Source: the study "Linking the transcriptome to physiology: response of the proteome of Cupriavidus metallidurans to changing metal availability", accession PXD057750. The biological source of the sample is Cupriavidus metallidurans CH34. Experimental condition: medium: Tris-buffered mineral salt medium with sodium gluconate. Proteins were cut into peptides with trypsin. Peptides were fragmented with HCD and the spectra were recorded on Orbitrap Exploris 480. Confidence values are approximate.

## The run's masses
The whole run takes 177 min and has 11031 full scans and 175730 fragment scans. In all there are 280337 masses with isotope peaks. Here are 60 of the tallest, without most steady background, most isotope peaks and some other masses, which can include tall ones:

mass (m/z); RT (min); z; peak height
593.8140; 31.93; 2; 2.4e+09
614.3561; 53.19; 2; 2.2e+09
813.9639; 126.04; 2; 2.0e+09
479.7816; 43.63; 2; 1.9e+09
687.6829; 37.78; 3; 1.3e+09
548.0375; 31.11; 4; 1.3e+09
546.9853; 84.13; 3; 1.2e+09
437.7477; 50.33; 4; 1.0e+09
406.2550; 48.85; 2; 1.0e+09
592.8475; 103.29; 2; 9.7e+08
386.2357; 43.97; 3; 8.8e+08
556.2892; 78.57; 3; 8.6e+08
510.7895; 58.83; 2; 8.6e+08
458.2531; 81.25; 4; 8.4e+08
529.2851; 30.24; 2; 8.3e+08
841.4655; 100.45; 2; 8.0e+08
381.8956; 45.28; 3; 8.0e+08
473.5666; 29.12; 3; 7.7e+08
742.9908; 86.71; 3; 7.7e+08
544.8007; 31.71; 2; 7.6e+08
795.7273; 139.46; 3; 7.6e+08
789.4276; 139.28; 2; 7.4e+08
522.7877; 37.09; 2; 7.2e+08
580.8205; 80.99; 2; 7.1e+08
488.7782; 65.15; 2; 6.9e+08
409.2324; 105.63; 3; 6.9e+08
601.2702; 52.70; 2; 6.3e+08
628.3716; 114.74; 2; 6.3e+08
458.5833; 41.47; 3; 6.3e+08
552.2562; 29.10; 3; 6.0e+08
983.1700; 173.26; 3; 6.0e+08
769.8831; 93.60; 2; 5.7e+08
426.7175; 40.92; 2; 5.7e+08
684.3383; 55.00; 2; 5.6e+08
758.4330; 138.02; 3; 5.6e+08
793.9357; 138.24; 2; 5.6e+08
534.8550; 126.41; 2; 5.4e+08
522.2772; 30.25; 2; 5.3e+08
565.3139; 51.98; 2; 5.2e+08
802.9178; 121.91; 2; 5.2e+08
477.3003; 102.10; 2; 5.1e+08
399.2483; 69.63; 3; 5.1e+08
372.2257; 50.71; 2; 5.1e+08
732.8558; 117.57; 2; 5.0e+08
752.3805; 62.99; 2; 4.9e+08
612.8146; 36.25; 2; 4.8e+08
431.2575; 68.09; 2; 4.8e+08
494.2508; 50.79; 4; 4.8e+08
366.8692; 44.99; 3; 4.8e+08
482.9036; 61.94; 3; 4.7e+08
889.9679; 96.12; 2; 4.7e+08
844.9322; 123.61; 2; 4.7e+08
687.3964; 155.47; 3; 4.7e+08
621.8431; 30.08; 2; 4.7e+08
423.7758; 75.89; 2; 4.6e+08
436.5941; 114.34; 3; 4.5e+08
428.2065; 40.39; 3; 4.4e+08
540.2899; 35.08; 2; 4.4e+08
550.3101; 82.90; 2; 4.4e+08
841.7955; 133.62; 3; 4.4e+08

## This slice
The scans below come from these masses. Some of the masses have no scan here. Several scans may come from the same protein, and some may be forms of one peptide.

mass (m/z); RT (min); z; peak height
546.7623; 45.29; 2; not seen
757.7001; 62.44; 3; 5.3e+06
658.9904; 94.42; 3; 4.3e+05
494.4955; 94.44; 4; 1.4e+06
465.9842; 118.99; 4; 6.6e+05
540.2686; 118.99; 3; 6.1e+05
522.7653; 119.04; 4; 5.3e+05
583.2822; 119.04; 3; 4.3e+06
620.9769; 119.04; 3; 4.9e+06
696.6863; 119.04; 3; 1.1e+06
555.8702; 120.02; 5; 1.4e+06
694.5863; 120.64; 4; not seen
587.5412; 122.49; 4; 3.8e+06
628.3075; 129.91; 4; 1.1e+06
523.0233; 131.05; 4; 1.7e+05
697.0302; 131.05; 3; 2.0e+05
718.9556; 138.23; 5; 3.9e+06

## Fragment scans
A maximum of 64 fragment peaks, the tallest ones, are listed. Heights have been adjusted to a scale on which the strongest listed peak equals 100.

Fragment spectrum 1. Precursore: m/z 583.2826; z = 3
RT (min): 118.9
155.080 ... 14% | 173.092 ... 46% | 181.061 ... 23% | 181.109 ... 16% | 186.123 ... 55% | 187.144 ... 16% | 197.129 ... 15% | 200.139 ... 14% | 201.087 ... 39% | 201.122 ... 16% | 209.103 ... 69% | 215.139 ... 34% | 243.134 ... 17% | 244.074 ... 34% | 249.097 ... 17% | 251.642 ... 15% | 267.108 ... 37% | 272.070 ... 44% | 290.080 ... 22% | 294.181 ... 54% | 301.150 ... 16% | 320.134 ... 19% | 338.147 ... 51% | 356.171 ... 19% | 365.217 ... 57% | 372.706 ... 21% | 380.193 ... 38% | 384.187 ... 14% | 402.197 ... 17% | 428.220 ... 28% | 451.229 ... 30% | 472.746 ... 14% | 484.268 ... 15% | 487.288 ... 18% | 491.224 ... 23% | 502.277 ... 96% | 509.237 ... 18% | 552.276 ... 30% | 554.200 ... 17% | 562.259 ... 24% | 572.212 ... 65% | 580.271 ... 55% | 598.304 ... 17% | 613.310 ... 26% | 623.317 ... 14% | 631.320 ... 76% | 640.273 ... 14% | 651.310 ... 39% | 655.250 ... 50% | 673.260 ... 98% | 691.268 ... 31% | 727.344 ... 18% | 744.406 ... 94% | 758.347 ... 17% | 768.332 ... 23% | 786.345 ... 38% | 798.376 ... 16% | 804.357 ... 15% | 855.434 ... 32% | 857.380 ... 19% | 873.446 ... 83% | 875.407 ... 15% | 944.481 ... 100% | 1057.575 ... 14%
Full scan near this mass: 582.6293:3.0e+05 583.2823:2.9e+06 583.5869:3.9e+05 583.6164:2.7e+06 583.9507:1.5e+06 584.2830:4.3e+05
Putative peptide: EC(cam)GKDTLAELEHAFK, very strong
From: Small ribosomal subunit protein bS6 (rpsF, Q1LLW8)
Assignments:
ion	m/z
internal AE-28	173.092
internal HA-28	181.109
internal GK	186.123
internal TL-28	187.144
internal TL-18	197.129
internal AE	201.087
internal HA	209.103
internal TL	215.139
internal EL	243.134
internal EH-18	249.097
y4(2+)	251.642
internal EH	267.108
b2-18	272.070
b2	290.080
y2	294.181
internal GKD	301.150
internal EHA-18	320.134
internal EHA	338.147
internal HAF	356.171
y3	365.217
y6(2+)	372.706
internal LEH	380.193
internal GKDT	402.197
y7-18(2+)	428.220
internal LEHA	451.229
y8(2+)	472.746
y4-18	484.268
y4	502.277
internal ELEH	509.237
b5-18	572.212
y5-18	613.310
y5	631.320
b6-18	673.260
b6	691.268
y6	744.406
b7-18	786.345
b7	804.357
y7-18	855.434
b8-18	857.380
y7	873.446
y8	944.481
y9	1057.575

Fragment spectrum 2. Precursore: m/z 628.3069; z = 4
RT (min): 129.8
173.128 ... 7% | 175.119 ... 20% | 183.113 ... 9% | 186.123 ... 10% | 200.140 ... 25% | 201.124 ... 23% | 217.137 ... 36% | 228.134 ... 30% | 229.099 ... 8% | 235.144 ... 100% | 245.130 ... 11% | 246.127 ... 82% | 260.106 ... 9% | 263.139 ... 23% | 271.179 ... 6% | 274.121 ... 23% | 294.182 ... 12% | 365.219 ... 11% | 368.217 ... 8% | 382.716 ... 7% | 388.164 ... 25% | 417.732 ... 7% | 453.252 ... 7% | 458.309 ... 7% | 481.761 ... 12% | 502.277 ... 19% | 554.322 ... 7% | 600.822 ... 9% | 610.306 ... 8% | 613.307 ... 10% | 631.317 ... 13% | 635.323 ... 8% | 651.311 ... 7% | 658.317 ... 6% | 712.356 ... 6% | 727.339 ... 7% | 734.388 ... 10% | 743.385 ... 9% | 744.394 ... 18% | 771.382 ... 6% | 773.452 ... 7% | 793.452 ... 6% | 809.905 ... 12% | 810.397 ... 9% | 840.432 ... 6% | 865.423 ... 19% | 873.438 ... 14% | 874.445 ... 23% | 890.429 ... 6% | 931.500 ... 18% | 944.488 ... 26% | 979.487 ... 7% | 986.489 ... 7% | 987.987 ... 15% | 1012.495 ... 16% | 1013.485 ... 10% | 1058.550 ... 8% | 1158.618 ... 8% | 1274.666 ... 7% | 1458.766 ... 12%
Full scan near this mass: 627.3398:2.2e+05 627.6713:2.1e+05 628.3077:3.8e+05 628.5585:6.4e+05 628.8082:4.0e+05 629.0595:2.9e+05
Compared with scan 1, this peptide measures about 762.37 Da heavier. Shared peaks include that scan's y2, y3, y4, y5, y6, y7 and y8.
Putative peptide: YVC(cam)LNIEC(cam)GKDTLAELEHAFK, very strong
From: Small ribosomal subunit protein bS6 (rpsF, Q1LLW8)
Assignments:
ion	m/z
y3(2+)	183.113
a2	235.144
b2-18	245.130
b2	263.139
y2	294.182
y3	365.219
internal C(cam)LN	388.164
y4	502.277
y5-18	613.307
y5	631.317
b12(2+)	727.339
y6	744.394
y14(2+)	809.905
b14-18(2+)	810.397
y15-18(2+)	865.423
y7	873.438
y8	944.488
y17-17(2+)	979.487
y17(2+)	987.987
y10	1158.618
y13	1458.766

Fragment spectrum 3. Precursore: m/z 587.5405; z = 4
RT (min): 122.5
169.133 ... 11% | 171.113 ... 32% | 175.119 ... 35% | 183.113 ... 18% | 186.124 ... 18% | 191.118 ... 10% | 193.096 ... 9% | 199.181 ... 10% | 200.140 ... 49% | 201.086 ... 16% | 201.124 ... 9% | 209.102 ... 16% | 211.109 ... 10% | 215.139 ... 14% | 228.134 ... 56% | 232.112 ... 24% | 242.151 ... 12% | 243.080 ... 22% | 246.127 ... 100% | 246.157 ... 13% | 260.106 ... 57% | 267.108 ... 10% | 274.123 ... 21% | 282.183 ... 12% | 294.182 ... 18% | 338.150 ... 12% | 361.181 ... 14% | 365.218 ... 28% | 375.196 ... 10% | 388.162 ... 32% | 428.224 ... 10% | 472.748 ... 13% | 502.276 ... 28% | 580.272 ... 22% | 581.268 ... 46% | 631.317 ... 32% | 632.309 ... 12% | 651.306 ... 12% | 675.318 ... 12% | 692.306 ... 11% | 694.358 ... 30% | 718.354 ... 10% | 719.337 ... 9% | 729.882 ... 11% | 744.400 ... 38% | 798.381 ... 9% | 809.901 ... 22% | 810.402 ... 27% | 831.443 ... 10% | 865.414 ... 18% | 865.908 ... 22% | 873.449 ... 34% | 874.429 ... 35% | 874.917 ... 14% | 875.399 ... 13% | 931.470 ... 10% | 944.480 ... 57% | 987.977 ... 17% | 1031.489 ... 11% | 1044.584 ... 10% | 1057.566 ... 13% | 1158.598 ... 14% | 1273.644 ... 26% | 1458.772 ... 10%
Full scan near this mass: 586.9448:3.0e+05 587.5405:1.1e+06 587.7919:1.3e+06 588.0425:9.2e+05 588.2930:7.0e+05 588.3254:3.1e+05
Compared with scan 2, this peptide measures about 163.07 Da lighter. Shared peaks include that scan's y5, y6, y7, y8, y10, y13, y14(2+) and y17(2+).
Putative peptide: VC(cam)LNIEC(cam)GKDTLAELEHAFK, very strong
From: Small ribosomal subunit protein bS6 (rpsF, Q1LLW8)
Assignments:
ion	m/z
y3(2+)	183.113
internal GK	186.124
internal LN-28	200.140
internal AE	201.086
internal HA	209.102
y5(3+)	211.109
internal TL	215.139
internal LN	228.134
a2	232.112
internal C(cam)L-28	246.127
b2	260.106
internal EH	267.108
internal C(cam)L	274.123
y2	294.182
y3	365.218
internal C(cam)LN	388.162
y7-18(2+)	428.224
y8(2+)	472.748
y4	502.276
y5	631.317
y13(2+)	729.882
y6	744.400
y14(2+)	809.901
y14(2+) isotope	810.402
y15-18(2+)	865.414
y15-17(2+)	865.908
y7	873.449
y15(2+)	874.429
y8	944.480
y17(2+)	987.977
y9	1057.566
y10	1158.598
y11	1273.644
y13	1458.772

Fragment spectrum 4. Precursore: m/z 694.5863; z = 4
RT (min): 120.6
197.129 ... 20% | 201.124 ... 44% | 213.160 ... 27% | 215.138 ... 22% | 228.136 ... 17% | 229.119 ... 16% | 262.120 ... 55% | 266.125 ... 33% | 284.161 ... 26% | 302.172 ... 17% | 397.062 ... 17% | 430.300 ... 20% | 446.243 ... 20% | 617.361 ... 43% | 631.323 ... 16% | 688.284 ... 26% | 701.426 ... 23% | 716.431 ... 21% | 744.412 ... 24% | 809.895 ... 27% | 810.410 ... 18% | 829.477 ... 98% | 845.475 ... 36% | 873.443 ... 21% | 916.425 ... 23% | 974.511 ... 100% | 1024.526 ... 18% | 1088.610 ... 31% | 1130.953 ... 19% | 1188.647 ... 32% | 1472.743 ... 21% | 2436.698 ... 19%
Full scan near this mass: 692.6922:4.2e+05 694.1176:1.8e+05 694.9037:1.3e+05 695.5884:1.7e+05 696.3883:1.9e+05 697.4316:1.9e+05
Putative peptide: AH(cam)YVC(cam)LNIEC(cam)GKDTLAELEHAFK, very weak; (cam)-AHYVC(cam)LNIEC(cam)GKDTLAELEHAFK, very weak
The site of the modification is ambiguous.
From: Small ribosomal subunit protein bS6 (rpsF, Q1LLW8), if the peptide is right
Assignments for the first candidate:
ion	m/z
b2	266.125
y5	631.323
b5	688.284
y6	744.412
y14(2+)	809.895
y7	873.443
b15(2+)	916.425

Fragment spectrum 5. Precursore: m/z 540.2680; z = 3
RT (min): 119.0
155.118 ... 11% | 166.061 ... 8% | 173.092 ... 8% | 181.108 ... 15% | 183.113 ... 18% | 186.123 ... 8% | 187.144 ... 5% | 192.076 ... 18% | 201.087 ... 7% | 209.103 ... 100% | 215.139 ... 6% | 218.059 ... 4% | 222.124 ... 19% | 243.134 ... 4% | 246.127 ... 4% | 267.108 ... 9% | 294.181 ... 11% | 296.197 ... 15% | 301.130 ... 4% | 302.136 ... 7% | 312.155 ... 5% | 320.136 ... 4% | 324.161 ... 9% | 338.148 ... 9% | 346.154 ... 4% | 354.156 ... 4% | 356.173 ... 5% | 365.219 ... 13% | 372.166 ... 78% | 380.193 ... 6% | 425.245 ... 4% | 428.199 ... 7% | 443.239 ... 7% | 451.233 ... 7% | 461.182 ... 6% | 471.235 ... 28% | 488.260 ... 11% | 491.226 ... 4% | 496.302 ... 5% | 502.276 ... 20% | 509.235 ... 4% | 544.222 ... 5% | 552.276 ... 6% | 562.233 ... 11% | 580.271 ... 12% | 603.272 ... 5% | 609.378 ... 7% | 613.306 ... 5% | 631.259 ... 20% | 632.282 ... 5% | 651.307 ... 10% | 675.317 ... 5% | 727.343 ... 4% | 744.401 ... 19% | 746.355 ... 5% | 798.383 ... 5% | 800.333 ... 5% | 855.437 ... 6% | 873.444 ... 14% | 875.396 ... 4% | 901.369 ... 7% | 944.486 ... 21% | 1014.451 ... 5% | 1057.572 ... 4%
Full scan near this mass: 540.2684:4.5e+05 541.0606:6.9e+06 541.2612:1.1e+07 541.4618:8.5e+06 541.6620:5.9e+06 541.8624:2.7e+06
Compared with scan 1, this peptide measures about 129.04 Da lighter. Shared peaks include scan 1's y2, y3, y4, y6, y7, y8 and y9. Shifted by that mass: scan 1's b6 to 562.233 (b5 here), b7 to 675.317 (b6 here).
Putative peptide: C(cam)GKDTLAELEHAFK, very strong
From: Small ribosomal subunit protein bS6 (rpsF, Q1LLW8)
Assignments:
ion	m/z
y3(2+)	183.113
b2	218.059
y2	294.181
internal EHA-18	320.136
internal EHA	338.148
b3	346.154
internal HAF	356.173
y3	365.219
internal LEH	380.193
internal LEHA	451.233
b4	461.182
y4	502.276
internal ELEH	509.235
b5-18	544.222
b5	562.233
y5-18	613.306
b6	675.317
y6	744.401
b7	746.355
y7-18	855.437
y7	873.444
b8	875.396
y8	944.486
y9	1057.572

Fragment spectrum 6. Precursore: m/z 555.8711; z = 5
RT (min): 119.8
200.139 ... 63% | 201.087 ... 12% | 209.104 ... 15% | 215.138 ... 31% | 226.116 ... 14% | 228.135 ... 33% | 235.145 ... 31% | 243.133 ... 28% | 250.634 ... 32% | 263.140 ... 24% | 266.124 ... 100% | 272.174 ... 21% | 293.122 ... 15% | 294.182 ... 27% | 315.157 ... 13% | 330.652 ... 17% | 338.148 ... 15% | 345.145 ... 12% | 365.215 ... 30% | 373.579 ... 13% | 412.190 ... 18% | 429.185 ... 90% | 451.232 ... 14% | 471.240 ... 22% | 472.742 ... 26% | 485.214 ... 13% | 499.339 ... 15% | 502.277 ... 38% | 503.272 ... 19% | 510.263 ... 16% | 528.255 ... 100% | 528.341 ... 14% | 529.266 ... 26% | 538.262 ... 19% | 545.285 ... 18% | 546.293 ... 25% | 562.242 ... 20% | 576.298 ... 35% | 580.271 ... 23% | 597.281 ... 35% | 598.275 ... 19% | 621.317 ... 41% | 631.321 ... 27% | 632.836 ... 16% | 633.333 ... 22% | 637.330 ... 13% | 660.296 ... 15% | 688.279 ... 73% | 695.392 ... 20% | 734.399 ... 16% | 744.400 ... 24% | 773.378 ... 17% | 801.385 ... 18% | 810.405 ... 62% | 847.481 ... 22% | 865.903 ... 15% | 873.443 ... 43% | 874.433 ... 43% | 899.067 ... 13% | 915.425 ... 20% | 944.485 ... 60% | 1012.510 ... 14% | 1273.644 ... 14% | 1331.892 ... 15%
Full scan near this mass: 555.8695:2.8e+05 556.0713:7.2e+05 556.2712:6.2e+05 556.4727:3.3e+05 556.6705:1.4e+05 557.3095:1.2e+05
Compared with scan 2, the neutral mass is about 265.12 Da heavier. The peaks in common include scan 2's y2, y3, y4, y5, y6, y7 and y8. Moved by the same mass: scan 2's b2 to 528.255 (b4 here).
Putative peptide: (cam)-AHYVC(cam)LNIEC(cam)GKDTLAELEHAFK, weak; AH(cam)YVC(cam)LNIEC(cam)GKDTLAELEHAFK, very weak
The site of the modification is ambiguous.
From: Small ribosomal subunit protein bS6 (rpsF, Q1LLW8), if the peptide is right
Assignments for the first candidate:
ion	m/z
internal LN-28	200.139
internal AE	201.087
internal HA	209.104
internal TL	215.138
internal LN	228.135
internal YV-28	235.145
y4-17(2+)	243.133
internal YV	263.140
b2	266.124
y2	294.182
internal EHA	338.148
y3	365.215
b3	429.185
internal LEHA	451.232
y8(2+)	472.742
internal EHAF	485.214
y4	502.277
b4	528.255
y5	631.321
y11(2+)	637.330
a5	660.296
b5	688.279
y6	744.400
a6	773.378
b6	801.385
y15-17(2+)	865.903
y7	873.443
y15(2+)	874.433
b7	915.425
y8	944.485
y11	1273.644

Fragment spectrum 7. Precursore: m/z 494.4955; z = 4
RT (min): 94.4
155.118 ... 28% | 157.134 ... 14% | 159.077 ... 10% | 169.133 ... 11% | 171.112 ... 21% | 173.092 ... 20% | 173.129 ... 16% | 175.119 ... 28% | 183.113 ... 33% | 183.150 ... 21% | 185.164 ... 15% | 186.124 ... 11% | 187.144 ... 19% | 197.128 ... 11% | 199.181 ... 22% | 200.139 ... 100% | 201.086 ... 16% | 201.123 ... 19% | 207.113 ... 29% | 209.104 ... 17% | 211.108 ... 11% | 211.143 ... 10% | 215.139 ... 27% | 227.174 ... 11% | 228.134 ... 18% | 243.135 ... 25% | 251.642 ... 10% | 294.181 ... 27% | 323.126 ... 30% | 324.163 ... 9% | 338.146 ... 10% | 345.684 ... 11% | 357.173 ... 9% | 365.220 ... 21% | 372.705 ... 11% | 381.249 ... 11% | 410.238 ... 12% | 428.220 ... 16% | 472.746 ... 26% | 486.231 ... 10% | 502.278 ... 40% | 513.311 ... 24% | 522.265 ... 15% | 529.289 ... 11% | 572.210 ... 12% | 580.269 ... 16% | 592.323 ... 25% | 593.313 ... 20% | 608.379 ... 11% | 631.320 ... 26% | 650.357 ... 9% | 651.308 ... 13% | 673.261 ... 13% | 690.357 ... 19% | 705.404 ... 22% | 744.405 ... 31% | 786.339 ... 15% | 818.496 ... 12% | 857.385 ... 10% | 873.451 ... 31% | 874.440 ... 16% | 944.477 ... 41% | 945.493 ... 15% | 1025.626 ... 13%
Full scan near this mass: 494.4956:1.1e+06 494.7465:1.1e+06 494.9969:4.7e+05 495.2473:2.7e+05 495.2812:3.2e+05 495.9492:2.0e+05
Compared with scan 1, this peptide measures about 227.13 Da heavier. The peaks in common include scan 1's y4, y4(2+), y5, y6, y6(2+), y7, y8 and y8(2+).
Putative peptide: NIEC(cam)GKDTLAELEHAFK, very strong
From: Small ribosomal subunit protein bS6 (rpsF, Q1LLW8)
Assignments:
ion	m/z
y3(2+)	183.113
a2	200.139
y5(3+)	211.108
b2	228.134
y4(2+)	251.642
y2	294.181
internal EHA	338.146
b3	357.173
y3	365.220
y6(2+)	372.705
y7-18(2+)	428.220
y8(2+)	472.746
y4	502.278
y9(2+)	529.289
y5	631.320
y6	744.405
y7	873.451
y8	944.477

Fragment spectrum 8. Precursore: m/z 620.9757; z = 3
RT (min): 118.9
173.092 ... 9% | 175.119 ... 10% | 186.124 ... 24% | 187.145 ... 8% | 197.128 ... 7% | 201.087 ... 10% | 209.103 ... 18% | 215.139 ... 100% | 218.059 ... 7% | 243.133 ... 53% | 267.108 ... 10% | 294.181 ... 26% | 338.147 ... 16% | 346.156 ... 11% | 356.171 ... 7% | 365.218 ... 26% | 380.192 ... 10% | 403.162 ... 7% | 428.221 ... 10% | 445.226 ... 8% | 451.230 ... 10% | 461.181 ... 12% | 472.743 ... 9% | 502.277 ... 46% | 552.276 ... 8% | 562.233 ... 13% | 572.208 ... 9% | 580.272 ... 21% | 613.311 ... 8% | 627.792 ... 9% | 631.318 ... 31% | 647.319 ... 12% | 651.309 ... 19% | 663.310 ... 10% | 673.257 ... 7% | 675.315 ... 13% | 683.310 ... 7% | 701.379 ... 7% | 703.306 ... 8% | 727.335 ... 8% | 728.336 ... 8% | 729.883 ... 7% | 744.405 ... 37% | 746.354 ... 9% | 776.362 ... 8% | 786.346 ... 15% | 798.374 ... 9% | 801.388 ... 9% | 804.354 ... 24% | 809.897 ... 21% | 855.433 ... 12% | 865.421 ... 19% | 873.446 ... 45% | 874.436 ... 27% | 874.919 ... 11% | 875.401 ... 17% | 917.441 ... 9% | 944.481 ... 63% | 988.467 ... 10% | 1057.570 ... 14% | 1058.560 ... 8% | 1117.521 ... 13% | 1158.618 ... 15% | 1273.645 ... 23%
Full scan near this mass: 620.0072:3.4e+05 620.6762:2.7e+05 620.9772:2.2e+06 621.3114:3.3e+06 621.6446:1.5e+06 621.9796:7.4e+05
Compared with scan 1, this peptide measures about 113.08 Da heavier. The two peak together, so the shorter may have broken off the longer in the ion source. Shared peaks include that scan's y3, y4, y5, y6, y7, y8, y8(2+) and y9. Shifted by that mass: that scan's b2 to 403.162 (b3 here), b6 to 804.354 (b7 here), b7 to 917.441 (b8 here).
Putative peptide: IEC(cam)GKDTLAELEHAFK, very strong
From: Small ribosomal subunit protein bS6 (rpsF, Q1LLW8)
Assignments:
ion	m/z
internal AE-28	173.092
internal GK	186.124
internal AE	201.087
internal HA	209.103
a2	215.139
internal C(cam)G	218.059
b2	243.133
internal EH	267.108
y2	294.181
internal EHA	338.147
internal C(cam)GK	346.156
internal HAF	356.171
y3	365.218
internal LEH	380.192
b3	403.162
y7-18(2+)	428.221
internal LEHA	451.230
internal C(cam)GKD	461.181
y8(2+)	472.743
y4	502.277
y5-18	613.311
y5	631.318
a6	675.315
y12(2+)	701.379
b6	703.306
y13(2+)	729.883
y6	744.405
a7	776.362
b7-18	786.346
y14-17(2+)	801.388
b7	804.354
y14(2+)	809.897
y7-18	855.433
y15-18(2+)	865.421
y7	873.446
b8	917.441
y8	944.481
b9	988.467
y9	1057.570
b10	1117.521
y10	1158.618
y11	1273.645

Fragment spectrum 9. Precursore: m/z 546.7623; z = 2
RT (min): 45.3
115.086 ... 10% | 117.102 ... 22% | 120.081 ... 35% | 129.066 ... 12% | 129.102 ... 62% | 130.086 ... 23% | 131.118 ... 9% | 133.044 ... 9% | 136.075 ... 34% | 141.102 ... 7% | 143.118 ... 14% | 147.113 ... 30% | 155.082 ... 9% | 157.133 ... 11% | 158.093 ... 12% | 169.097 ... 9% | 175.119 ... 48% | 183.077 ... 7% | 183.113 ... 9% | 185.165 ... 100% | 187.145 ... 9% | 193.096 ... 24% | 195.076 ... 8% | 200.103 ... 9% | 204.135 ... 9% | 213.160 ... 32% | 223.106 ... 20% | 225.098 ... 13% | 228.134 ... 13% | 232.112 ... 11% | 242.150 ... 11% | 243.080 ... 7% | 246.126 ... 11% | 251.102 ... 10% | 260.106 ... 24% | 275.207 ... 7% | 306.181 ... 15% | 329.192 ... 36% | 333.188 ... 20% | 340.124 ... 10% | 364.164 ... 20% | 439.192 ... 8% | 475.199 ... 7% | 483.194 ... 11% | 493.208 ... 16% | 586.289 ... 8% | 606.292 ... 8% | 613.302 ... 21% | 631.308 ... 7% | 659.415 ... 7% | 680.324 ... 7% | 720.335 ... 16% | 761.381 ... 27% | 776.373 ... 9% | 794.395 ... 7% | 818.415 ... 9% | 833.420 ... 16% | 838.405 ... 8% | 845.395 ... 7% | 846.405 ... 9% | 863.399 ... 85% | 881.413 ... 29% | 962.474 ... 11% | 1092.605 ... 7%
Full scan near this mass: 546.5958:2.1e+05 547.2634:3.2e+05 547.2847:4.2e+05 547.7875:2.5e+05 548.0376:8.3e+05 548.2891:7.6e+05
Putative peptide: VC(cam)LNIEC(cam)GK, very strong
From: Small ribosomal subunit protein bS6 (rpsF, Q1LLW8)
Assignments:
ion	m/z
y1-18	129.102
y1-17	130.086
immonium C(cam)	133.044
y1	147.113
y2	204.135
a2	232.112
b2	260.106
y3	364.164
y4-18	475.199
y4	493.208
y5	606.292
y6	720.335
y7	833.420

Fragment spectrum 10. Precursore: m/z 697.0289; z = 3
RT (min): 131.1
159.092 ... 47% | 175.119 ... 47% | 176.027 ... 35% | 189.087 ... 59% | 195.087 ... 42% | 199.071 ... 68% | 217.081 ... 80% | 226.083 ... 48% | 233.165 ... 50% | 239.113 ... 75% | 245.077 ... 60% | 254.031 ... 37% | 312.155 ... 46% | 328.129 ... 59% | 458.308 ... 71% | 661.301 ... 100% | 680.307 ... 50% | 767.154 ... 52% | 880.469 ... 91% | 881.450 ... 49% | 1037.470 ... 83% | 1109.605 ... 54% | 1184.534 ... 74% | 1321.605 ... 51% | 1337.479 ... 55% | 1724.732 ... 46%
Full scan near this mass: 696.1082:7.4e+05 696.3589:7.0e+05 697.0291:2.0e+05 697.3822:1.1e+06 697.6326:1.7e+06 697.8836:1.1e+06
Putative peptide: DTLAELEHAFKFNDAVLR, strong
From: Small ribosomal subunit protein bS6 (rpsF, Q1LLW8)
Assignments:
ion	m/z
y1	175.119
a2	189.087
b2-18	199.071
b2	217.081
b3-18	312.155
y4	458.308
y15(2+)	880.469
y9	1109.605

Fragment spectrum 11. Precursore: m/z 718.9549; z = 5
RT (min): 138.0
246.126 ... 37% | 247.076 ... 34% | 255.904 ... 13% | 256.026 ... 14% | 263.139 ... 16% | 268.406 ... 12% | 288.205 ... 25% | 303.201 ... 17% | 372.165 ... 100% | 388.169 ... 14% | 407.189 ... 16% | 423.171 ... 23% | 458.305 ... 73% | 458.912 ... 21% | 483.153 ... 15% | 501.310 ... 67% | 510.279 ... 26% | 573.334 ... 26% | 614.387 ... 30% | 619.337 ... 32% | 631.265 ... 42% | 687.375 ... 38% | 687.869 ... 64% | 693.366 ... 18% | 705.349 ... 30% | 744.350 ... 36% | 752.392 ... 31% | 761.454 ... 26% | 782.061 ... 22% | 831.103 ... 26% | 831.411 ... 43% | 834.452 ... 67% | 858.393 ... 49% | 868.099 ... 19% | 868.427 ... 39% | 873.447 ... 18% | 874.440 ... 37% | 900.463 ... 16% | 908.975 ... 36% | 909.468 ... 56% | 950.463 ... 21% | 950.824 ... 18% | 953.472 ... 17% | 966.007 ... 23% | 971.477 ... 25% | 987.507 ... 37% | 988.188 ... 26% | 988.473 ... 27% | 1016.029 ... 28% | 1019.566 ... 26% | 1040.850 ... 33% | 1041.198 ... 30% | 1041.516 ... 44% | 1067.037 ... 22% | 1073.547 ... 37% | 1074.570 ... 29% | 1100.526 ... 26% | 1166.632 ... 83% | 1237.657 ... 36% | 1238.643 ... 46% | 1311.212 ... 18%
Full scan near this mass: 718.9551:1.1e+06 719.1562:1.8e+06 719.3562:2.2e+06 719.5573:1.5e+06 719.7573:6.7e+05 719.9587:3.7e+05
Putative peptide: AHYVC(cam)LNIEC(cam)GKDTLAELEHAFK(cam)FNDAVLR, strong
From: Small ribosomal subunit protein bS6 (rpsF, Q1LLW8)
Assignments:
ion	m/z
internal YV	263.139
y2	288.205
b3	372.165
internal YVC(cam)	423.171
y4	458.305
y11(3+)	458.912
y8(2+)	510.279
y5	573.334
y10(2+)	619.337
b5	631.265
y6	687.375
y11(2+)	687.869
b6	744.350
y12(2+)	752.392
y7	834.452
b7	858.393
y14(2+)	873.447
y15-17(2+)	900.463
y15(2+)	908.975
b8-18	953.472
b8	971.477
y25(3+)	987.507
y17(2+)	1016.029
y8	1019.566
y26(3+)	1040.850
y18(2+)	1073.547
b9	1100.526
y9	1166.632
y10	1237.657

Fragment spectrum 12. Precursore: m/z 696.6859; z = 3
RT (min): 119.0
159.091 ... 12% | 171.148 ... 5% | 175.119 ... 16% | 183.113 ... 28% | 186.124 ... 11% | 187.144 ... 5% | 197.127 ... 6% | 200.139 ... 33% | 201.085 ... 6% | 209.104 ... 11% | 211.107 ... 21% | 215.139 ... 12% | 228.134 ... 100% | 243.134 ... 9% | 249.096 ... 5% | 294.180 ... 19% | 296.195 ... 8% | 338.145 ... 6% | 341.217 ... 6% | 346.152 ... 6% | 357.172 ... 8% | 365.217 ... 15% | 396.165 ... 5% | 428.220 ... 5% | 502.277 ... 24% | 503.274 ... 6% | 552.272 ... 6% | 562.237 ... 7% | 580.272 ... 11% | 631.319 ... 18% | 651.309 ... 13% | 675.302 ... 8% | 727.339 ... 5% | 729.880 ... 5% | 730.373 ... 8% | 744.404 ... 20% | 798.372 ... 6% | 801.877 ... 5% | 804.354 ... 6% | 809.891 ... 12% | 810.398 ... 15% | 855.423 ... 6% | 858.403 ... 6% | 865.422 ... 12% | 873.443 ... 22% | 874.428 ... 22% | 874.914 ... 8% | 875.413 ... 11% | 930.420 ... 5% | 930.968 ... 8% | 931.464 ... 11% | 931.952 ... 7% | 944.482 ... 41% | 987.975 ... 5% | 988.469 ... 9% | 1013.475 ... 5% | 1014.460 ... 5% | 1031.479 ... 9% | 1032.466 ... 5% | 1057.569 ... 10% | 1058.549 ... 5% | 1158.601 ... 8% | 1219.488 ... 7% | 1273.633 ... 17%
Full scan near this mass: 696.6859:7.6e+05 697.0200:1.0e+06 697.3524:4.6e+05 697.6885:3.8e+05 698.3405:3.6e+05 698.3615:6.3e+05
Relative to scan 7, this peptide measures about 113.08 Da heavier. The peaks in common include scan 7's y2, y3, y3(2+), y4, y5, y6, y7 and y8. Shifted by that mass: scan 7's b2 to 341.217 (b3 here).
Putative peptide: LNIEC(cam)GKDTLAELEHAFK, very strong
From: Small ribosomal subunit protein bS6 (rpsF, Q1LLW8)
Assignments:
ion	m/z
y3(2+)	183.113
internal GK	186.124
internal TL-28	187.144
internal TL-18	197.127
a2	200.139
internal AE	201.085
internal HA	209.104
b2-17	211.107
internal TL	215.139
b2	228.134
internal IE	243.134
y2	294.180
internal EHA	338.145
b3	341.217
internal C(cam)GK	346.152
y3	365.217
y7-18(2+)	428.220
y4	502.277
y5	631.319
y13(2+)	729.880
y6	744.404
b7-17	798.372
y14(2+)	809.891
y14(2+) isotope	810.398
y7	873.443
y16(2+)	930.968
y16(2+) isotope	931.464
y8	944.482
y17(2+)	987.975
y17(2+) isotope	988.469
b9-18	1013.475
b9-17	1014.460
b9	1031.479
y9	1057.569
y10	1158.601
y11	1273.633

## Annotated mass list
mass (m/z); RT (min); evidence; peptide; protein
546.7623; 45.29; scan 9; VC(cam)LNIEC(cam)GK; rpsF
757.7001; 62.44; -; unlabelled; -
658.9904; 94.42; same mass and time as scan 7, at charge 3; NIEC(cam)GKDTLAELEHAFK; rpsF
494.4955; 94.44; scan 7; NIEC(cam)GKDTLAELEHAFK; rpsF
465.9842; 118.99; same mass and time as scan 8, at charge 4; IEC(cam)GKDTLAELEHAFK; rpsF
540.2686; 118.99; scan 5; C(cam)GKDTLAELEHAFK; rpsF
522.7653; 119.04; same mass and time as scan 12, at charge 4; LNIEC(cam)GKDTLAELEHAFK; rpsF
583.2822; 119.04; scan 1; EC(cam)GKDTLAELEHAFK; rpsF
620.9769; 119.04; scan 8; IEC(cam)GKDTLAELEHAFK; rpsF
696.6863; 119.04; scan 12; LNIEC(cam)GKDTLAELEHAFK; rpsF
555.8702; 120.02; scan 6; (cam)-AHYVC(cam)LNIEC(cam)GKDTLAELEHAFK (uncertain); rpsF, if the peptide is right
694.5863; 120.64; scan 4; AH(cam)YVC(cam)LNIEC(cam)GKDTLAELEHAFK (only a guess); rpsF, if the peptide is right
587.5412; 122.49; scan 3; VC(cam)LNIEC(cam)GKDTLAELEHAFK; rpsF
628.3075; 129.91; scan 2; YVC(cam)LNIEC(cam)GKDTLAELEHAFK; rpsF
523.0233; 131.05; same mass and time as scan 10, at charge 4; DTLAELEHAFKFNDAVLR; rpsF
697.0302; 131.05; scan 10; DTLAELEHAFKFNDAVLR; rpsF
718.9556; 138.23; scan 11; AHYVC(cam)LNIEC(cam)GKDTLAELEHAFK(cam)FNDAVLR; rpsF

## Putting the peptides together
- Scans 1, 2, 3, 5, 7, 8, 9, 10, 11 and 12: 10 peptides of Small ribosomal subunit protein bS6 (rpsF, Q1LLW8). These scans cover residues 57-86 of its 124 residues. Scans 4 and 6 may belong here too.